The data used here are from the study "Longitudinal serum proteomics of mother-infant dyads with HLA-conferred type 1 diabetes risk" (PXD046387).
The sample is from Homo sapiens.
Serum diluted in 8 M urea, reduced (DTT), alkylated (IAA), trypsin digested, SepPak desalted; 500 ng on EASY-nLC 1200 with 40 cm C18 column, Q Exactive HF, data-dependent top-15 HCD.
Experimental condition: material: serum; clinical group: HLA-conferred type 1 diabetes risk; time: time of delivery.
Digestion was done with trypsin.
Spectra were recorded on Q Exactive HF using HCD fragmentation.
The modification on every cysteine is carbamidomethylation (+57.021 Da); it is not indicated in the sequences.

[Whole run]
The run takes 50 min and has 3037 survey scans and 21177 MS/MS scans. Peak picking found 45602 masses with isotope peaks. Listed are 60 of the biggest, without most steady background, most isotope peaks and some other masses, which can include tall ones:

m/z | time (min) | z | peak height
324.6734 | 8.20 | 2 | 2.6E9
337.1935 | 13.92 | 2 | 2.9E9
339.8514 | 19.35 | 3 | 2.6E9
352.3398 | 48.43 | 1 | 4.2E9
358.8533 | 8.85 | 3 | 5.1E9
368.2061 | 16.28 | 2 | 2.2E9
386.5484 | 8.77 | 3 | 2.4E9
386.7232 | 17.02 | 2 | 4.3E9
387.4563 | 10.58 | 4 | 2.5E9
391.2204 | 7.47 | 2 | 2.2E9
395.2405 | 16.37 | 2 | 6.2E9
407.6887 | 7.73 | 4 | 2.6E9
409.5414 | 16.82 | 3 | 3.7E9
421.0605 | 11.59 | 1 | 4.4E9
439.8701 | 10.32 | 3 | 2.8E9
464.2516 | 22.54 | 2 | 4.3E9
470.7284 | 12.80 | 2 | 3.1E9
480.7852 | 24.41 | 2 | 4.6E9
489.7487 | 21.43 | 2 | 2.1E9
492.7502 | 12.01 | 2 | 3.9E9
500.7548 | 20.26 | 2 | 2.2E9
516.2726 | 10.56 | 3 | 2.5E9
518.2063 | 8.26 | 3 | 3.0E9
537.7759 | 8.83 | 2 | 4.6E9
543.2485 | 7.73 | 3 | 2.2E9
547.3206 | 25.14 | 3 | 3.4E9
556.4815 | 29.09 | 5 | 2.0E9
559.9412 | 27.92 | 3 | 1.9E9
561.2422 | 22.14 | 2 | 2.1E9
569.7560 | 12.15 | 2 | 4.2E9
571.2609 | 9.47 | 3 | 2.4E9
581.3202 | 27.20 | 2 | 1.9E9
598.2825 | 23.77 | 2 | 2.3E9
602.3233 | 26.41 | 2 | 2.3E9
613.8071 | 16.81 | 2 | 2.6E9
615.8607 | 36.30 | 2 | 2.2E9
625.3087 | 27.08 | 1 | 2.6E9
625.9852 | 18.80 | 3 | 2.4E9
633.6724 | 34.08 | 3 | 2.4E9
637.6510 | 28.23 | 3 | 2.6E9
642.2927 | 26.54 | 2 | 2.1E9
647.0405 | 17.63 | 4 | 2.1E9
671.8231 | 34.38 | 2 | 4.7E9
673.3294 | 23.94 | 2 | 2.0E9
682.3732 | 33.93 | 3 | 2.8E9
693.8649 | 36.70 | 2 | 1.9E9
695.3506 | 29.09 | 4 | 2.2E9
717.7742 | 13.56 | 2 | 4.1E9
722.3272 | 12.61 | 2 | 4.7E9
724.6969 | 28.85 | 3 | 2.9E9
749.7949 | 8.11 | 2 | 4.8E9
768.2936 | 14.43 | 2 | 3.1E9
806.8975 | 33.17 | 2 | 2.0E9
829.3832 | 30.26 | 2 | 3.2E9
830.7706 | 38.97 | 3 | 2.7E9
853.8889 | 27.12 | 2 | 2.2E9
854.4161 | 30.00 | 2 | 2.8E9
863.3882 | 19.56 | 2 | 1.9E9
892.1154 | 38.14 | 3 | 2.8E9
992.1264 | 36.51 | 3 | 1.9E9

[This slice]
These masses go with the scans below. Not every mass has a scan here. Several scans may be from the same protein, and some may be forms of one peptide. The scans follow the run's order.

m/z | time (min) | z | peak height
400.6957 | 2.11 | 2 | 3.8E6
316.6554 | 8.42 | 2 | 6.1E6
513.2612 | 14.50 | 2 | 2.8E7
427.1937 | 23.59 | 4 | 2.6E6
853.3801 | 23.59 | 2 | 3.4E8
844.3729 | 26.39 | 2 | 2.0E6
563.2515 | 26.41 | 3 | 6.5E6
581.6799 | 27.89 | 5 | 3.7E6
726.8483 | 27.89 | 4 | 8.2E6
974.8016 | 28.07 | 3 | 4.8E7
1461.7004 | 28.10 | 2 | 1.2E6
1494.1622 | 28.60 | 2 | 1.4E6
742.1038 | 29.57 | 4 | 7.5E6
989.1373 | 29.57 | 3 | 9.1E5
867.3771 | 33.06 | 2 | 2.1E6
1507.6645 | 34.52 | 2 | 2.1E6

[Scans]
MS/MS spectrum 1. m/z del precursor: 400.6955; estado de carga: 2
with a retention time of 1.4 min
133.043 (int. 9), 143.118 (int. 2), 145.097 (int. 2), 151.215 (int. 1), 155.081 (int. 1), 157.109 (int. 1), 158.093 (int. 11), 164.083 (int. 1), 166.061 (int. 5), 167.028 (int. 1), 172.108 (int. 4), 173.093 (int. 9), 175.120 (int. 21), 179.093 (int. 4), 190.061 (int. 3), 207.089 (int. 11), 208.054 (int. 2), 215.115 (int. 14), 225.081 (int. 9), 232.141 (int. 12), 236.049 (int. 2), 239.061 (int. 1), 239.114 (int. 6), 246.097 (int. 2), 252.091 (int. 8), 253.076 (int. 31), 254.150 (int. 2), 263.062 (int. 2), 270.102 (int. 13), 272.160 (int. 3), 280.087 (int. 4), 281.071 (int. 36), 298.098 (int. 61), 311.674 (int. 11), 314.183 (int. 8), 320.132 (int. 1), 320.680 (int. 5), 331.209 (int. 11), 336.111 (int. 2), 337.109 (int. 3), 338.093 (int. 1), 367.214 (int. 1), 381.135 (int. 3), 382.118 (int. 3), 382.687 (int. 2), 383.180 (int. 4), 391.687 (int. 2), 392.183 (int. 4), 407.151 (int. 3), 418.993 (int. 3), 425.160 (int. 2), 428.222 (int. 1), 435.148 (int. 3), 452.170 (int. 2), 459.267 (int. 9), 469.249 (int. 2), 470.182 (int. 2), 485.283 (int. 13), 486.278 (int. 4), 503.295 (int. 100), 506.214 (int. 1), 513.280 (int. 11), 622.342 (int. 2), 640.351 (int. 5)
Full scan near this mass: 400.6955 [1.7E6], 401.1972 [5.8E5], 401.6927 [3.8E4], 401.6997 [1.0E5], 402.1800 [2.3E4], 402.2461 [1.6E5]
Candidates:
1. CHTAVGR, 0.98
Protein: Serotransferrin (TF, P02787)
Matched peaks: y1 at 175.120 | y2 at 232.141 | y3 at 331.209 | y5 at 503.295 | y6 at 640.351 | y6++ at 320.680 | b2 at 298.098 | b4 at 470.182 | y1-H2O at 157.109 | y1-NH3 at 158.093 | y2-NH3 at 215.115 | y3-NH3 at 314.183 | y5-H2O at 485.283 | y6-H2O at 622.342 | y6-H2O++ at 311.674 | b2-H2O at 280.087 | b3-H2O at 381.135 | b4-H2O at 452.170 | a1 at 133.043 | a2 at 270.102 | prec-H2O++ at 391.687 | prec-NH3++ at 392.183 | internal-TA-CO at 145.097 | internal-TA-H2O at 155.081 | internal-TA at 173.093 | internal-HT at 239.114 | internal-TAV-H2O at 254.150 | internal-TAV at 272.160

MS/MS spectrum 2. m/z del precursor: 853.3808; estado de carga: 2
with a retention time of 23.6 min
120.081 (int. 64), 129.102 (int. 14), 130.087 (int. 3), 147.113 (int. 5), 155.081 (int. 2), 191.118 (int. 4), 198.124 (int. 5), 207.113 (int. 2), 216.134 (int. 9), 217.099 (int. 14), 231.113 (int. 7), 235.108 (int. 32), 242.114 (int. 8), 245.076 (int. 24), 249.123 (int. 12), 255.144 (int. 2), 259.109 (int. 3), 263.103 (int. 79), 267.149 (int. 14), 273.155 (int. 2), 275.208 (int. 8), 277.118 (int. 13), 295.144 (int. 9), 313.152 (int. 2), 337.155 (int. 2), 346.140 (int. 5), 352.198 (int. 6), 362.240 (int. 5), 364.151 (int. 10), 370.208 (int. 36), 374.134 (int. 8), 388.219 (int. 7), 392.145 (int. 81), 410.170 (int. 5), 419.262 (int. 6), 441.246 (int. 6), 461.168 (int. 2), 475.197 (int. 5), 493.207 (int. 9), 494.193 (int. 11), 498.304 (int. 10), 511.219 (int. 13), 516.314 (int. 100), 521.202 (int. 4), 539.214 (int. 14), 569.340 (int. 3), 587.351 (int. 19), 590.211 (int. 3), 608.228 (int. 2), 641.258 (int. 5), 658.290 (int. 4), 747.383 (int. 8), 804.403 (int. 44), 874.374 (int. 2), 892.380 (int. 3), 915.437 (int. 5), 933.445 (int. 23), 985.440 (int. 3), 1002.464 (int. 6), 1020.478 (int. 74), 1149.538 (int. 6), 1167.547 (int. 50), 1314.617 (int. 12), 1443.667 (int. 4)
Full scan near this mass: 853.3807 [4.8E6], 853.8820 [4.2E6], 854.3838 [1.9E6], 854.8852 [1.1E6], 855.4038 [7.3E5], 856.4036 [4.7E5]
Candidates:
1. FDEFFSEGCAPGSKK, 0.99
Protein: Serotransferrin (TF, P02787)
Matched peaks: y1 at 147.113 | y2 at 275.208 | y3 at 362.240 | y4 at 419.262 | y5 at 516.314 | y6 at 587.351 | y7 at 747.383 | y8 at 804.403 | y9 at 933.445 | y10 at 1020.478 | y11 at 1167.547 | y12 at 1314.617 | y13 at 1443.667 | b2 at 263.103 | b3 at 392.145 | b4 at 539.214 | y1-H2O at 129.102 | y1-NH3 at 130.087 | y5-H2O at 498.304 | y6-H2O at 569.340 | y9-H2O at 915.437 | y10-H2O at 1002.464 | y11-H2O at 1149.538 | b3-H2O at 374.134 | b4-H2O at 521.202 | a2 at 235.108 | a3 at 364.151 | a4 at 511.219 | internal-PG at 155.081 | internal-SK-H2O at 198.124 | internal-SK at 216.134 | internal-PGS at 242.114 | internal-DE at 245.076 | internal-EF-CO at 249.123 | internal-GSK-H2O at 255.144 | internal-EF-H2O at 259.109 | internal-FF-CO at 267.149 | internal-GSK at 273.155 | internal-EF at 277.118 | internal-FF at 295.144 | internal-APGS at 313.152 | internal-PGSK at 370.208 | Imm-F at 120.081

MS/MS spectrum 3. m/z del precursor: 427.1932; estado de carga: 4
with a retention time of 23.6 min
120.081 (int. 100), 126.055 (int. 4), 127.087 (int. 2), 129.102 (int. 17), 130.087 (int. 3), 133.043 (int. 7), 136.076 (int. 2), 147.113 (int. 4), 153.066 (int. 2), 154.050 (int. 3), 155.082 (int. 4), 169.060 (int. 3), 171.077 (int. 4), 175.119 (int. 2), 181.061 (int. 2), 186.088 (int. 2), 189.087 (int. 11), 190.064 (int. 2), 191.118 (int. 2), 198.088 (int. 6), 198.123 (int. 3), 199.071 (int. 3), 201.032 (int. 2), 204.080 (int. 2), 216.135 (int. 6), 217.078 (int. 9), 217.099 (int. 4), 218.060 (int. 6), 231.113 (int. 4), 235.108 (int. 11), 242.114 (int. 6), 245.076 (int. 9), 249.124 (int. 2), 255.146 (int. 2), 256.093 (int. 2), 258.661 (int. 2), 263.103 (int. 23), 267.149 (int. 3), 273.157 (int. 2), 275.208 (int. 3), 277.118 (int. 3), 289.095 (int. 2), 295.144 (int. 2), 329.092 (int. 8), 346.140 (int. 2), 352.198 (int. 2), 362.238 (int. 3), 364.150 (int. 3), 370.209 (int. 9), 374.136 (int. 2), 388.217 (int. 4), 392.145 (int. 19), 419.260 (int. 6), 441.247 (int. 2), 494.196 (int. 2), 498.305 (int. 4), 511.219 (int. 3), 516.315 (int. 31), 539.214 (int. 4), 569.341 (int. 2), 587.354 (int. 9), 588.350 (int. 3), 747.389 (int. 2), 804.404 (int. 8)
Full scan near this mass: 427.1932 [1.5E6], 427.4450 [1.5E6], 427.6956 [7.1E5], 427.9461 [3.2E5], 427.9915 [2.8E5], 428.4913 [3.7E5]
The same neutral mass as scan 2, in a different charge state and at about the same time. Recurring here: that scan's y1, y2, y3, y4, y5, y6, y7 and y8.
Candidates:
1. FDEFFSEGCAPGSKK, 0.99
Protein: Serotransferrin (TF, P02787)
Matched peaks: y1 at 147.113 | y2 at 275.208 | y3 at 362.238 | y4 at 419.260 | y5 at 516.315 | y5++ at 258.661 | y6 at 587.354 | y7 at 747.389 | y8 at 804.404 | b2 at 263.103 | b3 at 392.145 | b4 at 539.214 | y1-H2O at 129.102 | y1-NH3 at 130.087 | y5-H2O at 498.305 | y6-H2O at 569.341 | b3-H2O at 374.136 | a2 at 235.108 | a3 at 364.150 | a4 at 511.219 | internal-PG-CO at 127.087 | internal-PG at 155.082 | internal-GC-CO at 190.064 | internal-SK-H2O at 198.123 | internal-SK at 216.135 | internal-GC at 218.060 | internal-PGS at 242.114 | internal-DE at 245.076 | internal-EF-CO at 249.124 | internal-GSK-H2O at 255.146 | internal-FF-CO at 267.149 | internal-GSK at 273.157 | internal-EF at 277.118 | internal-GCA at 289.095 | internal-FF at 295.144 | internal-PGSK at 370.209 | Imm-F at 120.081 | Imm-C(cam) at 133.043

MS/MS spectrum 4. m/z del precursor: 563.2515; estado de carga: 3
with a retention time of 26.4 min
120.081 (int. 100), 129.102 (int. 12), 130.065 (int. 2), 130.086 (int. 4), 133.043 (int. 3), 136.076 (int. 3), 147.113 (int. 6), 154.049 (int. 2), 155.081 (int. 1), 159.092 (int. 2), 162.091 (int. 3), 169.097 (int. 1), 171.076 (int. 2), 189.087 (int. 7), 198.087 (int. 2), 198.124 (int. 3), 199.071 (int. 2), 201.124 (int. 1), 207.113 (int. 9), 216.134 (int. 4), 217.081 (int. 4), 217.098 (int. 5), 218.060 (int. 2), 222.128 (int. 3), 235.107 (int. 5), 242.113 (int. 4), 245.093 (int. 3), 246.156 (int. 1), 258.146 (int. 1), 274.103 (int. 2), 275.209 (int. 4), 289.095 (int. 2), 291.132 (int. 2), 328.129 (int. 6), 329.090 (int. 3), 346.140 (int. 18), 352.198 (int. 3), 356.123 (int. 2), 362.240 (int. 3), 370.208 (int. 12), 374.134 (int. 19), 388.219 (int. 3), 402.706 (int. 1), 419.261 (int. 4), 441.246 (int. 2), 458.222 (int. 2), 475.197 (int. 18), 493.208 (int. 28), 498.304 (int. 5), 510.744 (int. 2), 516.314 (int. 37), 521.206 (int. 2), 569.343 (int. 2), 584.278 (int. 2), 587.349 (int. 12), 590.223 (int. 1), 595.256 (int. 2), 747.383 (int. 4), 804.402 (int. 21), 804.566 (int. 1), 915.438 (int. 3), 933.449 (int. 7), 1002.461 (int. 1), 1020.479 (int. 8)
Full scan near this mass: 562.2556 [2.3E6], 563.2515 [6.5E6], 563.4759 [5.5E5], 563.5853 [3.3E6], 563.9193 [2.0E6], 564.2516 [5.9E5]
Against scan 3, the neutral mass is about 18.01 Da lighter. The peaks in common include scan 3's y1, y2, y3, y4, y5, y6, y7 and y8. Shifted by that mass: that scan's b2 to 245.093, b3 to 374.134, b4 to 521.206.
Candidates:
1. FD(-18.01)EFFSEGCAPGSKK, 0.85
Protein: Serotransferrin (TF, P02787)
Matched peaks: y1 at 147.113 | y2 at 275.209 | y3 at 362.240 | y4 at 419.261 | y5 at 516.314 | y6 at 587.349 | y7 at 747.383 | y8 at 804.402 | y8++ at 402.706 | y9 at 933.449 | y10 at 1020.479 | y10++ at 510.744 | y11++ at 584.278 | b2 at 245.093 | b3 at 374.134 | b4 at 521.206 | y1-H2O at 129.102 | y1-NH3 at 130.086 | y5-H2O at 498.304 | y6-H2O at 569.343 | y9-H2O at 915.438 | y9-H2O++ at 458.222 | y10-H2O at 1002.461 | b3-H2O at 356.123 | a2 at 217.098 | a3 at 346.140 | a4 at 493.208 | internal-PG at 155.081 | internal-AP at 169.097 | internal-SE-CO at 189.087 | internal-SK-H2O at 198.124 | internal-SE-H2O at 199.071 | internal-FS-CO at 207.113 | internal-SK at 216.134 | internal-SE at 217.081 | internal-GC at 218.060 | internal-FS at 235.107 | internal-PGS at 242.113 | internal-SEG at 274.103 | internal-GCA at 289.095 | internal-PGSK at 370.208 | Imm-F at 120.081 | Imm-C(cam) at 133.043

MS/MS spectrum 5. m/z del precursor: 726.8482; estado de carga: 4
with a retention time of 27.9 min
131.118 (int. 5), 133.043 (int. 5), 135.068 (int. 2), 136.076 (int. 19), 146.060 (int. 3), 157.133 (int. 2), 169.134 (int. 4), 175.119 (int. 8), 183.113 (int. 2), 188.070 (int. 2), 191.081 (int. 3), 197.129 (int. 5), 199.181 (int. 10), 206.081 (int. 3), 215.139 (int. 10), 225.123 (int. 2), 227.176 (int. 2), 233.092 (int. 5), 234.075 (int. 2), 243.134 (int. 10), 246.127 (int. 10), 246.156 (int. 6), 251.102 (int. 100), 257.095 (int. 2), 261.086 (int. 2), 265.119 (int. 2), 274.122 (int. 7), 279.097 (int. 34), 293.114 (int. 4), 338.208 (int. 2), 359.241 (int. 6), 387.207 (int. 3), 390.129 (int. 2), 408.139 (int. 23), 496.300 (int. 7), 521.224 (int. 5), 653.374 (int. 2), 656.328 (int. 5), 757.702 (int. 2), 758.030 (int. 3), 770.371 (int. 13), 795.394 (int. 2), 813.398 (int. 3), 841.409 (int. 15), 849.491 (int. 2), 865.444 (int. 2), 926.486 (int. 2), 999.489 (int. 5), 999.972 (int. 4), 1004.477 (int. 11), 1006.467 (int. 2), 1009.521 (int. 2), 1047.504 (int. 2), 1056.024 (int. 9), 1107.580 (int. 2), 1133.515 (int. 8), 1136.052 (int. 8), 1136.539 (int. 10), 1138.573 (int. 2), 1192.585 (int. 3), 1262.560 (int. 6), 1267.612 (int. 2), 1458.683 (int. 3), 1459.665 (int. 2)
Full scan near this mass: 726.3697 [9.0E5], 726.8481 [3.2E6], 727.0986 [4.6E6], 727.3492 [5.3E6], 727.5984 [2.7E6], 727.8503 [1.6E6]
Candidates:
1. DYELLCLD(-18.01)GTRKPVEEYANCHLAR, 0.55
2. DYELLCLDGT(-18.01)RKPVEEYANCHLAR, 0.25
The site of the modification is ambiguous.
Protein: Serotransferrin (TF, P02787)
Matched peaks, taking the likeliest candidate: y1 at 175.119 | y2 at 246.156 | y3 at 359.241 | y4 at 496.300 | y5 at 656.328 | y6 at 770.371 | y7 at 841.409 | y8 at 1004.477 | y9 at 1133.515 | y10 at 1262.560 | y12 at 1458.683 | y17++ at 999.489 | y18++ at 1056.024 | y19++ at 1136.052 | y19+++ at 757.702 | y20++ at 1192.585 | y20+++ at 795.394 | b2 at 279.097 | b3 at 408.139 | b4 at 521.224 | y18-NH3++ at 1047.504 | b2-H2O at 261.086 | b3-H2O at 390.129 | b14-NH3++ at 813.398 | a2 at 251.102 | internal-PV-CO at 169.134 | internal-PV at 197.129 | internal-LL-CO at 199.181 | internal-EL-CO at 215.139 | internal-EL-H2O at 225.123 | internal-LL at 227.176 | internal-EL at 243.134 | internal-LC-CO at 246.127 | internal-YE-CO at 265.119 | internal-LC at 274.122 | internal-YE at 293.114 | internal-LLC at 387.207 | Imm-C(cam) at 133.043 | Imm-Y at 136.076 | y19+++ isotope at 758.030

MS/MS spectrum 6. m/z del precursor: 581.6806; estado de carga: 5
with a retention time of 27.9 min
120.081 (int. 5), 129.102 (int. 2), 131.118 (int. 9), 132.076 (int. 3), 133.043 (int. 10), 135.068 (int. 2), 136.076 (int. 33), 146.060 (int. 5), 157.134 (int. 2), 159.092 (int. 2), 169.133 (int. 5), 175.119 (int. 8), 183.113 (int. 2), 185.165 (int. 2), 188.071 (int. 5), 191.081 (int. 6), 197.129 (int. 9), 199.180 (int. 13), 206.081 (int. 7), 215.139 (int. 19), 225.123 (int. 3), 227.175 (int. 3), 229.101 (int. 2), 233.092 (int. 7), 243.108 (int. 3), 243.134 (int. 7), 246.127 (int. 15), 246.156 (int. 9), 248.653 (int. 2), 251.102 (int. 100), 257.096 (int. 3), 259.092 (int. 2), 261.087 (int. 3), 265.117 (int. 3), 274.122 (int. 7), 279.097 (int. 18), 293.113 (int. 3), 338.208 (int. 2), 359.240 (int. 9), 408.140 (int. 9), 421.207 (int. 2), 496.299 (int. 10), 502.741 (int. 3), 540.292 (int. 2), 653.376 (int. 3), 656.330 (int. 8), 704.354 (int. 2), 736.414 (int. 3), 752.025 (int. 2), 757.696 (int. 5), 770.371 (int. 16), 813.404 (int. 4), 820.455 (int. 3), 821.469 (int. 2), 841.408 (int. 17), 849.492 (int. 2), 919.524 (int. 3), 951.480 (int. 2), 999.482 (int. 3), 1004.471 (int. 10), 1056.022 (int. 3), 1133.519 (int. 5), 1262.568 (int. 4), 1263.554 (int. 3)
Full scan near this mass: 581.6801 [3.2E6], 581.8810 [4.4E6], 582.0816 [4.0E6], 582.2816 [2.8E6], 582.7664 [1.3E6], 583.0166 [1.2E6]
Candidates:
1. DYELLCLD(-18.01)GTRKPVEEYANCHLAR, 0.55
2. DYELLCLDGT(-18.01)RKPVEEYANCHLAR, 0.25
The site of the modification is ambiguous.
Protein: Serotransferrin (TF, P02787), if the peptide is right
Matched peaks, taking the likeliest candidate: y1 at 175.119 | y2 at 246.156 | y3 at 359.240 | y4 at 496.299 | y4++ at 248.653 | y5 at 656.330 | y6 at 770.371 | y7 at 841.408 | y7++ at 421.207 | y8 at 1004.471 | y8++ at 502.741 | y9 at 1133.519 | y10 at 1262.568 | y17++ at 999.482 | y18++ at 1056.022 | y18+++ at 704.354 | y19+++ at 757.696 | b2 at 279.097 | b3 at 408.140 | b2-H2O at 261.087 | b14-NH3++ at 813.404 | a2 at 251.102 | internal-PV-CO at 169.133 | internal-PV at 197.129 | internal-LL-CO at 199.180 | internal-EL-CO at 215.139 | internal-EL-H2O at 225.123 | internal-LL at 227.175 | internal-EL at 243.134 | internal-LC-CO at 246.127 | internal-EE at 259.092 | internal-YE-CO at 265.117 | internal-LC at 274.122 | internal-YE at 293.113 | Imm-C(cam) at 133.043 | Imm-Y at 136.076

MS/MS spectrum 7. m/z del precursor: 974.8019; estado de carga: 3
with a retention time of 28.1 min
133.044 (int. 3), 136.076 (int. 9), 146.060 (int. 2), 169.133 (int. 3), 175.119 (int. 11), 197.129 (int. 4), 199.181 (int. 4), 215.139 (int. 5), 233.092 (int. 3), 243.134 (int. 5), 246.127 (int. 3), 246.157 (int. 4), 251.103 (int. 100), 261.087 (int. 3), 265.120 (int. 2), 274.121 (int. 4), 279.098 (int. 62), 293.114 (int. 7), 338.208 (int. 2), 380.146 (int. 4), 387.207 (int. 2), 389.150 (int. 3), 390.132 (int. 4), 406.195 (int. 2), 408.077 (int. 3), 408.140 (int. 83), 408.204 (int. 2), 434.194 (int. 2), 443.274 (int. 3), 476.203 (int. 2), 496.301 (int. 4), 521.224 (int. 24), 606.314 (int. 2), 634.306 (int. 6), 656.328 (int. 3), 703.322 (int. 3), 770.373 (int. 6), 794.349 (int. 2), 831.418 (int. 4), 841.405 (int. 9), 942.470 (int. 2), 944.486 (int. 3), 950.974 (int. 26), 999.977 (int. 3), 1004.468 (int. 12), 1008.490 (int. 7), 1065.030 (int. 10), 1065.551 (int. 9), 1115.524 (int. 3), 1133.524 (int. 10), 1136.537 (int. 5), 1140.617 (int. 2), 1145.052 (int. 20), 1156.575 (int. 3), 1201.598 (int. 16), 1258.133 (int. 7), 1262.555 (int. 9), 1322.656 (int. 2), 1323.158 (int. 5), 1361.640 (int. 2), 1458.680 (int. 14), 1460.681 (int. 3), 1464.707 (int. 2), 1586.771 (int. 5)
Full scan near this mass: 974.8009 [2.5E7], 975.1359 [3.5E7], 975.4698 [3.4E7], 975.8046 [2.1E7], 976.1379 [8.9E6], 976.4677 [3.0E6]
Candidates:
1. DYELLCLDGTRKPVEEYANCHLAR, 0.99
Protein: Serotransferrin (TF, P02787)
Matched peaks: y1 at 175.119 | y2 at 246.157 | y4 at 496.301 | y5 at 656.328 | y6 at 770.373 | y7 at 841.405 | y8 at 1004.468 | y9 at 1133.524 | y10 at 1262.555 | y11 at 1361.640 | y12 at 1458.680 | y13 at 1586.771 | y16++ at 950.974 | y17++ at 1008.490 | y18++ at 1065.030 | y19++ at 1145.052 | y20++ at 1201.598 | y21++ at 1258.133 | y22++ at 1322.656 | b2 at 279.098 | b3 at 408.140 | b4 at 521.224 | b5 at 634.306 | b6 at 794.349 | b12 at 1464.707 | y16-NH3++ at 942.470 | y17-NH3++ at 999.977 | y19-NH3++ at 1136.537 | b2-H2O at 261.087 | b3-H2O at 390.132 | a2 at 251.103 | a3 at 380.146 | a5 at 606.314 | internal-PV-CO at 169.133 | internal-PV at 197.129 | internal-EL-CO at 215.139 | internal-EL at 243.134 | internal-LC-CO at 246.127 | internal-YE-CO at 265.120 | internal-LC at 274.121 | internal-YE at 293.114 | internal-LLC at 387.207 | internal-CLD at 389.150 | internal-YEL at 406.195 | internal-GTRK at 443.274 | Imm-C(cam) at 133.044 | Imm-Y at 136.076 | y22++ isotope at 1323.158

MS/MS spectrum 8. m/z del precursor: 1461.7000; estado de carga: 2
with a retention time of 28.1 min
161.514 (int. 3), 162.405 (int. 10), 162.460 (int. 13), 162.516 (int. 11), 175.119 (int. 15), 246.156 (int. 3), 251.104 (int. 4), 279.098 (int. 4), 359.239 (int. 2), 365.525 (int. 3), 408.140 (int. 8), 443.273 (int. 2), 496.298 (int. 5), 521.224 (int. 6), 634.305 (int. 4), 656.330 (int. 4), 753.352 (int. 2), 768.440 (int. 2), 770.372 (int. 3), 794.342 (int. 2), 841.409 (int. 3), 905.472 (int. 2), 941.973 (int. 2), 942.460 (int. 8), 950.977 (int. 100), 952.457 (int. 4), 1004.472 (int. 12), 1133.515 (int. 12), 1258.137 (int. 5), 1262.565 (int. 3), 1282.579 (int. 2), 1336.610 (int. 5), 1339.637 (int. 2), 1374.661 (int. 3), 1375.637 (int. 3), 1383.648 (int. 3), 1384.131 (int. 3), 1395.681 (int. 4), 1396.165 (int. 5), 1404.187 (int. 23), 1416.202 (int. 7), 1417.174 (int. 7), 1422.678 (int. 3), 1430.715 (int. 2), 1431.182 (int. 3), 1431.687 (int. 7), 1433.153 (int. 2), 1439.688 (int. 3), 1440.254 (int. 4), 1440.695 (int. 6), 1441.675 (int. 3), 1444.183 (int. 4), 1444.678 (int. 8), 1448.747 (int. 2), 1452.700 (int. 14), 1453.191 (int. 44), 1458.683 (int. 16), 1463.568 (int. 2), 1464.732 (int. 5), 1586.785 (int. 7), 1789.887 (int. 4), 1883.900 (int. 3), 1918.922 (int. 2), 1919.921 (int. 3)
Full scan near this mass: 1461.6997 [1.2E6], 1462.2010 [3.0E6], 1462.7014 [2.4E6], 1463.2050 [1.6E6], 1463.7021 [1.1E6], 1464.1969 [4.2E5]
The same neutral mass as scan 7, at another charge and at about the same time. Shared peaks include that scan's y7, y8, y9, y10, y12, y13, y16++ and y21++.
Candidates:
1. DYELLCLDGTRKPVEEYANCHLAR, 0.99
Protein: Serotransferrin (TF, P02787)
Matched peaks: y1 at 175.119 | y2 at 246.156 | y3 at 359.239 | y4 at 496.298 | y5 at 656.330 | y6 at 770.372 | y7 at 841.409 | y8 at 1004.472 | y9 at 1133.515 | y10 at 1262.565 | y12 at 1458.683 | y13 at 1586.785 | y16++ at 950.977 | y21++ at 1258.137 | y23++ at 1404.187 | b2 at 279.098 | b3 at 408.140 | b4 at 521.224 | b5 at 634.305 | b6 at 794.342 | b11 at 1336.610 | b12 at 1464.732 | b15 at 1789.887 | b16 at 1918.922 | b21++ at 1282.579 | y6-NH3 at 753.352 | y16-NH3 at 1883.900 | y16-H2O++ at 941.973 | y16-NH3++ at 942.460 | y23-NH3++ at 1395.681 | a2 at 251.104 | prec-H2O++ at 1452.700 | prec-NH3++ at 1453.191 | internal-GTRK at 443.273 | b16 isotope at 1919.921

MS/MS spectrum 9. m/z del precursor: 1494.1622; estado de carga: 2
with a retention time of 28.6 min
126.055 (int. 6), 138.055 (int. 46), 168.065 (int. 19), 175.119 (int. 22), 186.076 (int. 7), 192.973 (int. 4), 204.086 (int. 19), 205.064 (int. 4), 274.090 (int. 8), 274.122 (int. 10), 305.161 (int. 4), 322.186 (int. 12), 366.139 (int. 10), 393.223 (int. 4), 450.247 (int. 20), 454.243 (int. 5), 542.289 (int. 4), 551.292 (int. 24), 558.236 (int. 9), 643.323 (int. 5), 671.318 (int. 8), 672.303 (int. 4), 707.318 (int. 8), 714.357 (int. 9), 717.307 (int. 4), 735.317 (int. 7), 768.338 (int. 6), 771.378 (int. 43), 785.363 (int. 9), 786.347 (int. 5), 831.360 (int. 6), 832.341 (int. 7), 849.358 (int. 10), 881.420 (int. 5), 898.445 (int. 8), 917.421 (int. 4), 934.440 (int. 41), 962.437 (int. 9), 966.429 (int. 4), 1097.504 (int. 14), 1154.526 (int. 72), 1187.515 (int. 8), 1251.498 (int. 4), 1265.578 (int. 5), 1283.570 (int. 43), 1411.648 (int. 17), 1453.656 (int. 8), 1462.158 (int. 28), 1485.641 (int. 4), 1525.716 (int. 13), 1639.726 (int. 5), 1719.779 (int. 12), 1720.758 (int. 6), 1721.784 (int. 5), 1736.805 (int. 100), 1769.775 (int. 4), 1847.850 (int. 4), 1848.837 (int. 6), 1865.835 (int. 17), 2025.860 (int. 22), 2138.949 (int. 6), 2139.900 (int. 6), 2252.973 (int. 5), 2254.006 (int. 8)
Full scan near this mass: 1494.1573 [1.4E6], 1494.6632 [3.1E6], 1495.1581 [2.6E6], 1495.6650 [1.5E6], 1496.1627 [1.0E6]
Candidates:
1. LCM(+15.99)GSGLNLCEPNNKEGYYGYTGAFR, 0.99
Protein: Serotransferrin (TF, P02787)
Matched peaks: y1 at 175.119 | y2 at 322.186 | y3 at 393.223 | y4 at 450.247 | y5 at 551.292 | y6 at 714.357 | y7 at 771.378 | y8 at 934.440 | y9 at 1097.504 | y10 at 1154.526 | y11 at 1283.570 | y12 at 1411.648 | y13 at 1525.716 | y14 at 1639.726 | y15 at 1736.805 | y16 at 1865.835 | y17 at 2025.860 | y18 at 2138.949 | y19 at 2252.973 | b2 at 274.122 | b7 at 735.317 | b8 at 849.358 | b9 at 962.437 | b11 at 1251.498 | y2-NH3 at 305.161 | y8-NH3 at 917.421 | y11-H2O at 1265.578 | y15-NH3 at 1719.779 | y16-H2O at 1847.850 | y16-NH3 at 1848.837 | b6-CH4SO at 558.236 | b7-CH4SO at 671.318 | b7-H2O at 717.307 | b8-CH4SO at 785.363 | b8-H2O at 831.360 | b8-NH3 at 832.341 | b9-CH4SO at 898.445 | b11-CH4SO at 1187.515 | a7 at 707.318 | prec-CH4SO++ at 1462.158 | prec-NH3++ at 1485.641 | internal-M(+15.99)G at 205.064 | internal-PNNK at 454.243

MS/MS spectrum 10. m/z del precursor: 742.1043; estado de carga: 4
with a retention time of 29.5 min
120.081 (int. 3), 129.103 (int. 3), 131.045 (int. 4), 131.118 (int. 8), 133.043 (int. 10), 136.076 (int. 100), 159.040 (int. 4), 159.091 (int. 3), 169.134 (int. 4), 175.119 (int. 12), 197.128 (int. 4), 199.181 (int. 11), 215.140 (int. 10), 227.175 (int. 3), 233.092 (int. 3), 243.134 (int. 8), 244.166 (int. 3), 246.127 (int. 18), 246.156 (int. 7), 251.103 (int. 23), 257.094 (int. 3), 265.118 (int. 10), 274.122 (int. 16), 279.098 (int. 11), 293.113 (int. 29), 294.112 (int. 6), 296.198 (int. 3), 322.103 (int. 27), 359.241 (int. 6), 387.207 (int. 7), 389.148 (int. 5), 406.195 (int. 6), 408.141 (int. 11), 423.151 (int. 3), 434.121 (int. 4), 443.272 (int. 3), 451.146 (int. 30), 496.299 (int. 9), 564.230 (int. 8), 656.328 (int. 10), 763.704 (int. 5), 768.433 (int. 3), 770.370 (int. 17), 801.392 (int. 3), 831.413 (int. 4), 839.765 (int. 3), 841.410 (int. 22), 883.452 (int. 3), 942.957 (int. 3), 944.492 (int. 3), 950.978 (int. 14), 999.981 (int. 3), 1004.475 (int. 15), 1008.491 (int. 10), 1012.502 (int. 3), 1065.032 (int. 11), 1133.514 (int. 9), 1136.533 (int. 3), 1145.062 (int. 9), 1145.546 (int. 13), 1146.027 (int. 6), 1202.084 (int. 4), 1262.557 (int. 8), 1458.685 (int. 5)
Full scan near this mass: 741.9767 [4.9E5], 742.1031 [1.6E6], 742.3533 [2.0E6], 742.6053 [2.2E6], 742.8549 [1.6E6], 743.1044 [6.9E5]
Compared with scan 8, this peptide measures about 43.00 Da heavier. The peaks in common include that scan's y5, y6, y7, y8, y9, y10, y12 and y16++. Shifted by that mass: scan 8's b2 to 322.103, b3 to 451.146, b4 to 564.230.
Candidates:
1. (+43.01)-DYELLCLDGTRKPVEEYANCHLAR, 0.90
Protein: Serotransferrin (TF, P02787)
Matched peaks: y1 at 175.119 | y2 at 246.156 | y3 at 359.241 | y4 at 496.299 | y5 at 656.328 | y6 at 770.370 | y7 at 841.410 | y8 at 1004.475 | y9 at 1133.514 | y10 at 1262.557 | y12 at 1458.685 | y16++ at 950.978 | y17++ at 1008.491 | y18++ at 1065.032 | y19++ at 1145.062 | y19+++ at 763.704 | y20+++ at 801.392 | b1 at 159.040 | b2 at 322.103 | b3 at 451.146 | b4 at 564.230 | y17-NH3++ at 999.981 | y19-NH3++ at 1136.533 | a1 at 131.045 | a2 at 294.112 | a3 at 423.151 | internal-PV-CO at 169.134 | internal-PV at 197.128 | internal-LL-CO at 199.181 | internal-EL-CO at 215.140 | internal-LL at 227.175 | internal-EL at 243.134 | internal-LC-CO at 246.127 | internal-YE-CO at 265.118 | internal-LC at 274.122 | internal-YE at 293.113 | internal-LLC at 387.207 | internal-CLD at 389.148 | internal-YEL at 406.195 | internal-GTRK at 443.272 | Imm-C(cam) at 133.043 | Imm-Y at 136.076

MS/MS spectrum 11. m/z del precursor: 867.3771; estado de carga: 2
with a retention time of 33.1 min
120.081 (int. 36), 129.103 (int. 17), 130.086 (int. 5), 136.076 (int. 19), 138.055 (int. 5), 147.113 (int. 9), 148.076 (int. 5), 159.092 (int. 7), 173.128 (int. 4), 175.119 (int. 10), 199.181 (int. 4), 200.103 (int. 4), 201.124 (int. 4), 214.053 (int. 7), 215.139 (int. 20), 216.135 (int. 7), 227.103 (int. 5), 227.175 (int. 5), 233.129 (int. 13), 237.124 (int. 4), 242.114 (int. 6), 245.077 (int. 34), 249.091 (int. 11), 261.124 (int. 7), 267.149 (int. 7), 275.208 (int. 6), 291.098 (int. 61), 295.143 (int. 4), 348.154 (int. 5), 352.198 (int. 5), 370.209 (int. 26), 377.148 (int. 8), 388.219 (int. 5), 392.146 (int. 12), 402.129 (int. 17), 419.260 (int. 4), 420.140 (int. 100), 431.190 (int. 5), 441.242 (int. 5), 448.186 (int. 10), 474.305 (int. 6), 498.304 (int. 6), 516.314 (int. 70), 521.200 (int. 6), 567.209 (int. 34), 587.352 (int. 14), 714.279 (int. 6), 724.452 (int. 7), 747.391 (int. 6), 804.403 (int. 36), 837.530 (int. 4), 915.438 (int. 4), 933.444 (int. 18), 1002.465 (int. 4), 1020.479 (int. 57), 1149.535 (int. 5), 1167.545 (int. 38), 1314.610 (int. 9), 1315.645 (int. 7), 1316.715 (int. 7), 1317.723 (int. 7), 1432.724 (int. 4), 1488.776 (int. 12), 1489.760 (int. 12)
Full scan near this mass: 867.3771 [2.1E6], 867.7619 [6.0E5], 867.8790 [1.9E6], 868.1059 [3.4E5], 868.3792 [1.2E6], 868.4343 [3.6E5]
Compared with scan 2, this peptide measures about 27.99 Da heavier. Recurring here: scan 2's y4, y5, y6, y8, y9, y10, y11 and y12. Moved by the same mass: that scan's b2 to 291.098, b3 to 420.140, b4 to 567.209.
Candidates:
1. (+27.99)-FDEFFSEGCAPGSKK, 0.85
Protein: Serotransferrin (TF, P02787)
Matched peaks: y1 at 147.113 | y2 at 275.208 | y4 at 419.260 | y5 at 516.314 | y6 at 587.352 | y8 at 804.403 | y9 at 933.444 | y10 at 1020.479 | y11 at 1167.545 | y12 at 1314.610 | b2 at 291.098 | b3 at 420.140 | b4 at 567.209 | b5 at 714.279 | y1-H2O at 129.103 | y1-NH3 at 130.086 | y5-H2O at 498.304 | y9-H2O at 915.438 | y10-H2O at 1002.465 | y11-H2O at 1149.535 | b3-H2O at 402.129 | a1 at 148.076 | a3 at 392.146 | internal-SK at 216.135 | internal-PGS at 242.114 | internal-DE at 245.077 | internal-FF-CO at 267.149 | internal-FF at 295.143 | internal-PGSK at 370.209 | Imm-F at 120.081

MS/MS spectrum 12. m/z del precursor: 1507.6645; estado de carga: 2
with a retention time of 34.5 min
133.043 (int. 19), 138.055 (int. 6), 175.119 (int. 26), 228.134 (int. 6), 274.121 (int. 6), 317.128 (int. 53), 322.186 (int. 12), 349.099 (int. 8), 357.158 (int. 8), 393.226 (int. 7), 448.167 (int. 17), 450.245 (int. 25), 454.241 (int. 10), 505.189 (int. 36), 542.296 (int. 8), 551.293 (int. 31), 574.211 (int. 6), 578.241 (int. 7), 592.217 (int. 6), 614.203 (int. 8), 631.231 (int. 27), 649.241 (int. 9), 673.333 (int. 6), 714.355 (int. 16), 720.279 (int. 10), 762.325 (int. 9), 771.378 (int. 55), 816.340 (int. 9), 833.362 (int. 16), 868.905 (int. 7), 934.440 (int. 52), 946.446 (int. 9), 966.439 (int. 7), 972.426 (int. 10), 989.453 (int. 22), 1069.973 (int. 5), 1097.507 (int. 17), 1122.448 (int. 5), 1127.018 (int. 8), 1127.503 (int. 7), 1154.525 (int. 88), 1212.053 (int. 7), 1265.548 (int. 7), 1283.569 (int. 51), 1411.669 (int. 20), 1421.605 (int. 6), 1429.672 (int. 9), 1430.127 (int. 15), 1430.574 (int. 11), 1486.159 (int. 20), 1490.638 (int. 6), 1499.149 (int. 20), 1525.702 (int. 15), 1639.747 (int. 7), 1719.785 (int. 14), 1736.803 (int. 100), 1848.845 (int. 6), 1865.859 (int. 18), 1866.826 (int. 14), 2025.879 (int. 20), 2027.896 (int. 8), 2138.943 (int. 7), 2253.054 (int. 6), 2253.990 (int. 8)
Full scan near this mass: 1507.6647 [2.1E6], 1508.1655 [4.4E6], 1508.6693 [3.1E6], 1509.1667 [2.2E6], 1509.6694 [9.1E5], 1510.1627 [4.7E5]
Compared with scan 9, this peptide measures about 27.00 Da heavier. Shared peaks include scan 9's y11, y12, y13, y14, y15, y16, y17 and y18. Shifted by that mass: that scan's b7 to 762.325, b9 to 989.453.
Candidates:
1. (+43.01)-LCMGSGLNLCEPNNKEGYYGYTGAFR, 0.90
Protein: Serotransferrin (TF, P02787)
Matched peaks: y1 at 175.119 | y2 at 322.186 | y3 at 393.226 | y4 at 450.245 | y5 at 551.293 | y6 at 714.355 | y7 at 771.378 | y8 at 934.440 | y9 at 1097.507 | y10 at 1154.525 | y11 at 1283.569 | y12 at 1411.669 | y13 at 1525.702 | y14 at 1639.747 | y15 at 1736.803 | y15++ at 868.905 | y16 at 1865.859 | y17 at 2025.879 | y18 at 2138.943 | y18++ at 1069.973 | y21++ at 1212.053 | b2 at 317.128 | b3 at 448.167 | b4 at 505.189 | b5 at 592.217 | b6 at 649.241 | b7 at 762.325 | b9 at 989.453 | y11-H2O at 1265.548 | y15-NH3 at 1719.785 | b5-H2O at 574.211 | b6-H2O at 631.231 | b9-NH3 at 972.426 | prec-NH3++ at 1499.149 | internal-LN at 228.134 | internal-LC at 274.121 | internal-CMG at 349.099 | internal-PNNK at 454.241 | Imm-C(cam) at 133.043

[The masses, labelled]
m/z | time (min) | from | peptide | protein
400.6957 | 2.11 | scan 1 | CHTAVGR | TF
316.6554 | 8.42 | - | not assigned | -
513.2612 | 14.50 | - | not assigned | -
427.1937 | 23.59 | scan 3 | FDEFFSEGCAPGSKK | TF
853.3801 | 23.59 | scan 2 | FDEFFSEGCAPGSKK | TF
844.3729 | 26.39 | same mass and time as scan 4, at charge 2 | FD(-18.01)EFFSEGCAPGSKK | TF
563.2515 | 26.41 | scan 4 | FD(-18.01)EFFSEGCAPGSKK | TF
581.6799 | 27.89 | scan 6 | DYELLCLD(-18.01)GTRKPVEEYANCHLAR (uncertain) | TF, if the peptide is right
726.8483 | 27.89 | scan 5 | DYELLCLD(-18.01)GTRKPVEEYANCHLAR (site uncertain) | TF
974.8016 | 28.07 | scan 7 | DYELLCLDGTRKPVEEYANCHLAR | TF
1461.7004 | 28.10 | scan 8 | DYELLCLDGTRKPVEEYANCHLAR | TF
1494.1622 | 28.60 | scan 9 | LCM(+15.99)GSGLNLCEPNNKEGYYGYTGAFR | TF
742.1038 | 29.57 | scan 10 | (+43.01)-DYELLCLDGTRKPVEEYANCHLAR | TF
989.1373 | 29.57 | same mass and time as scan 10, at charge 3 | (+43.01)-DYELLCLDGTRKPVEEYANCHLAR | TF
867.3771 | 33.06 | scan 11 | (+27.99)-FDEFFSEGCAPGSKK | TF
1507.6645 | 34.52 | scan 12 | (+43.01)-LCMGSGLNLCEPNNKEGYYGYTGAFR | TF

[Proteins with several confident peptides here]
- Scans 1, 2, 3, 4, 5, 7, 8, 9, 10, 11 and 12: 4 peptides of Serotransferrin (TF, P02787). These scans cover residues 469-475, 495-509, 516-541 and 577-600 of its 698 residues. Scan 6 may belong here too.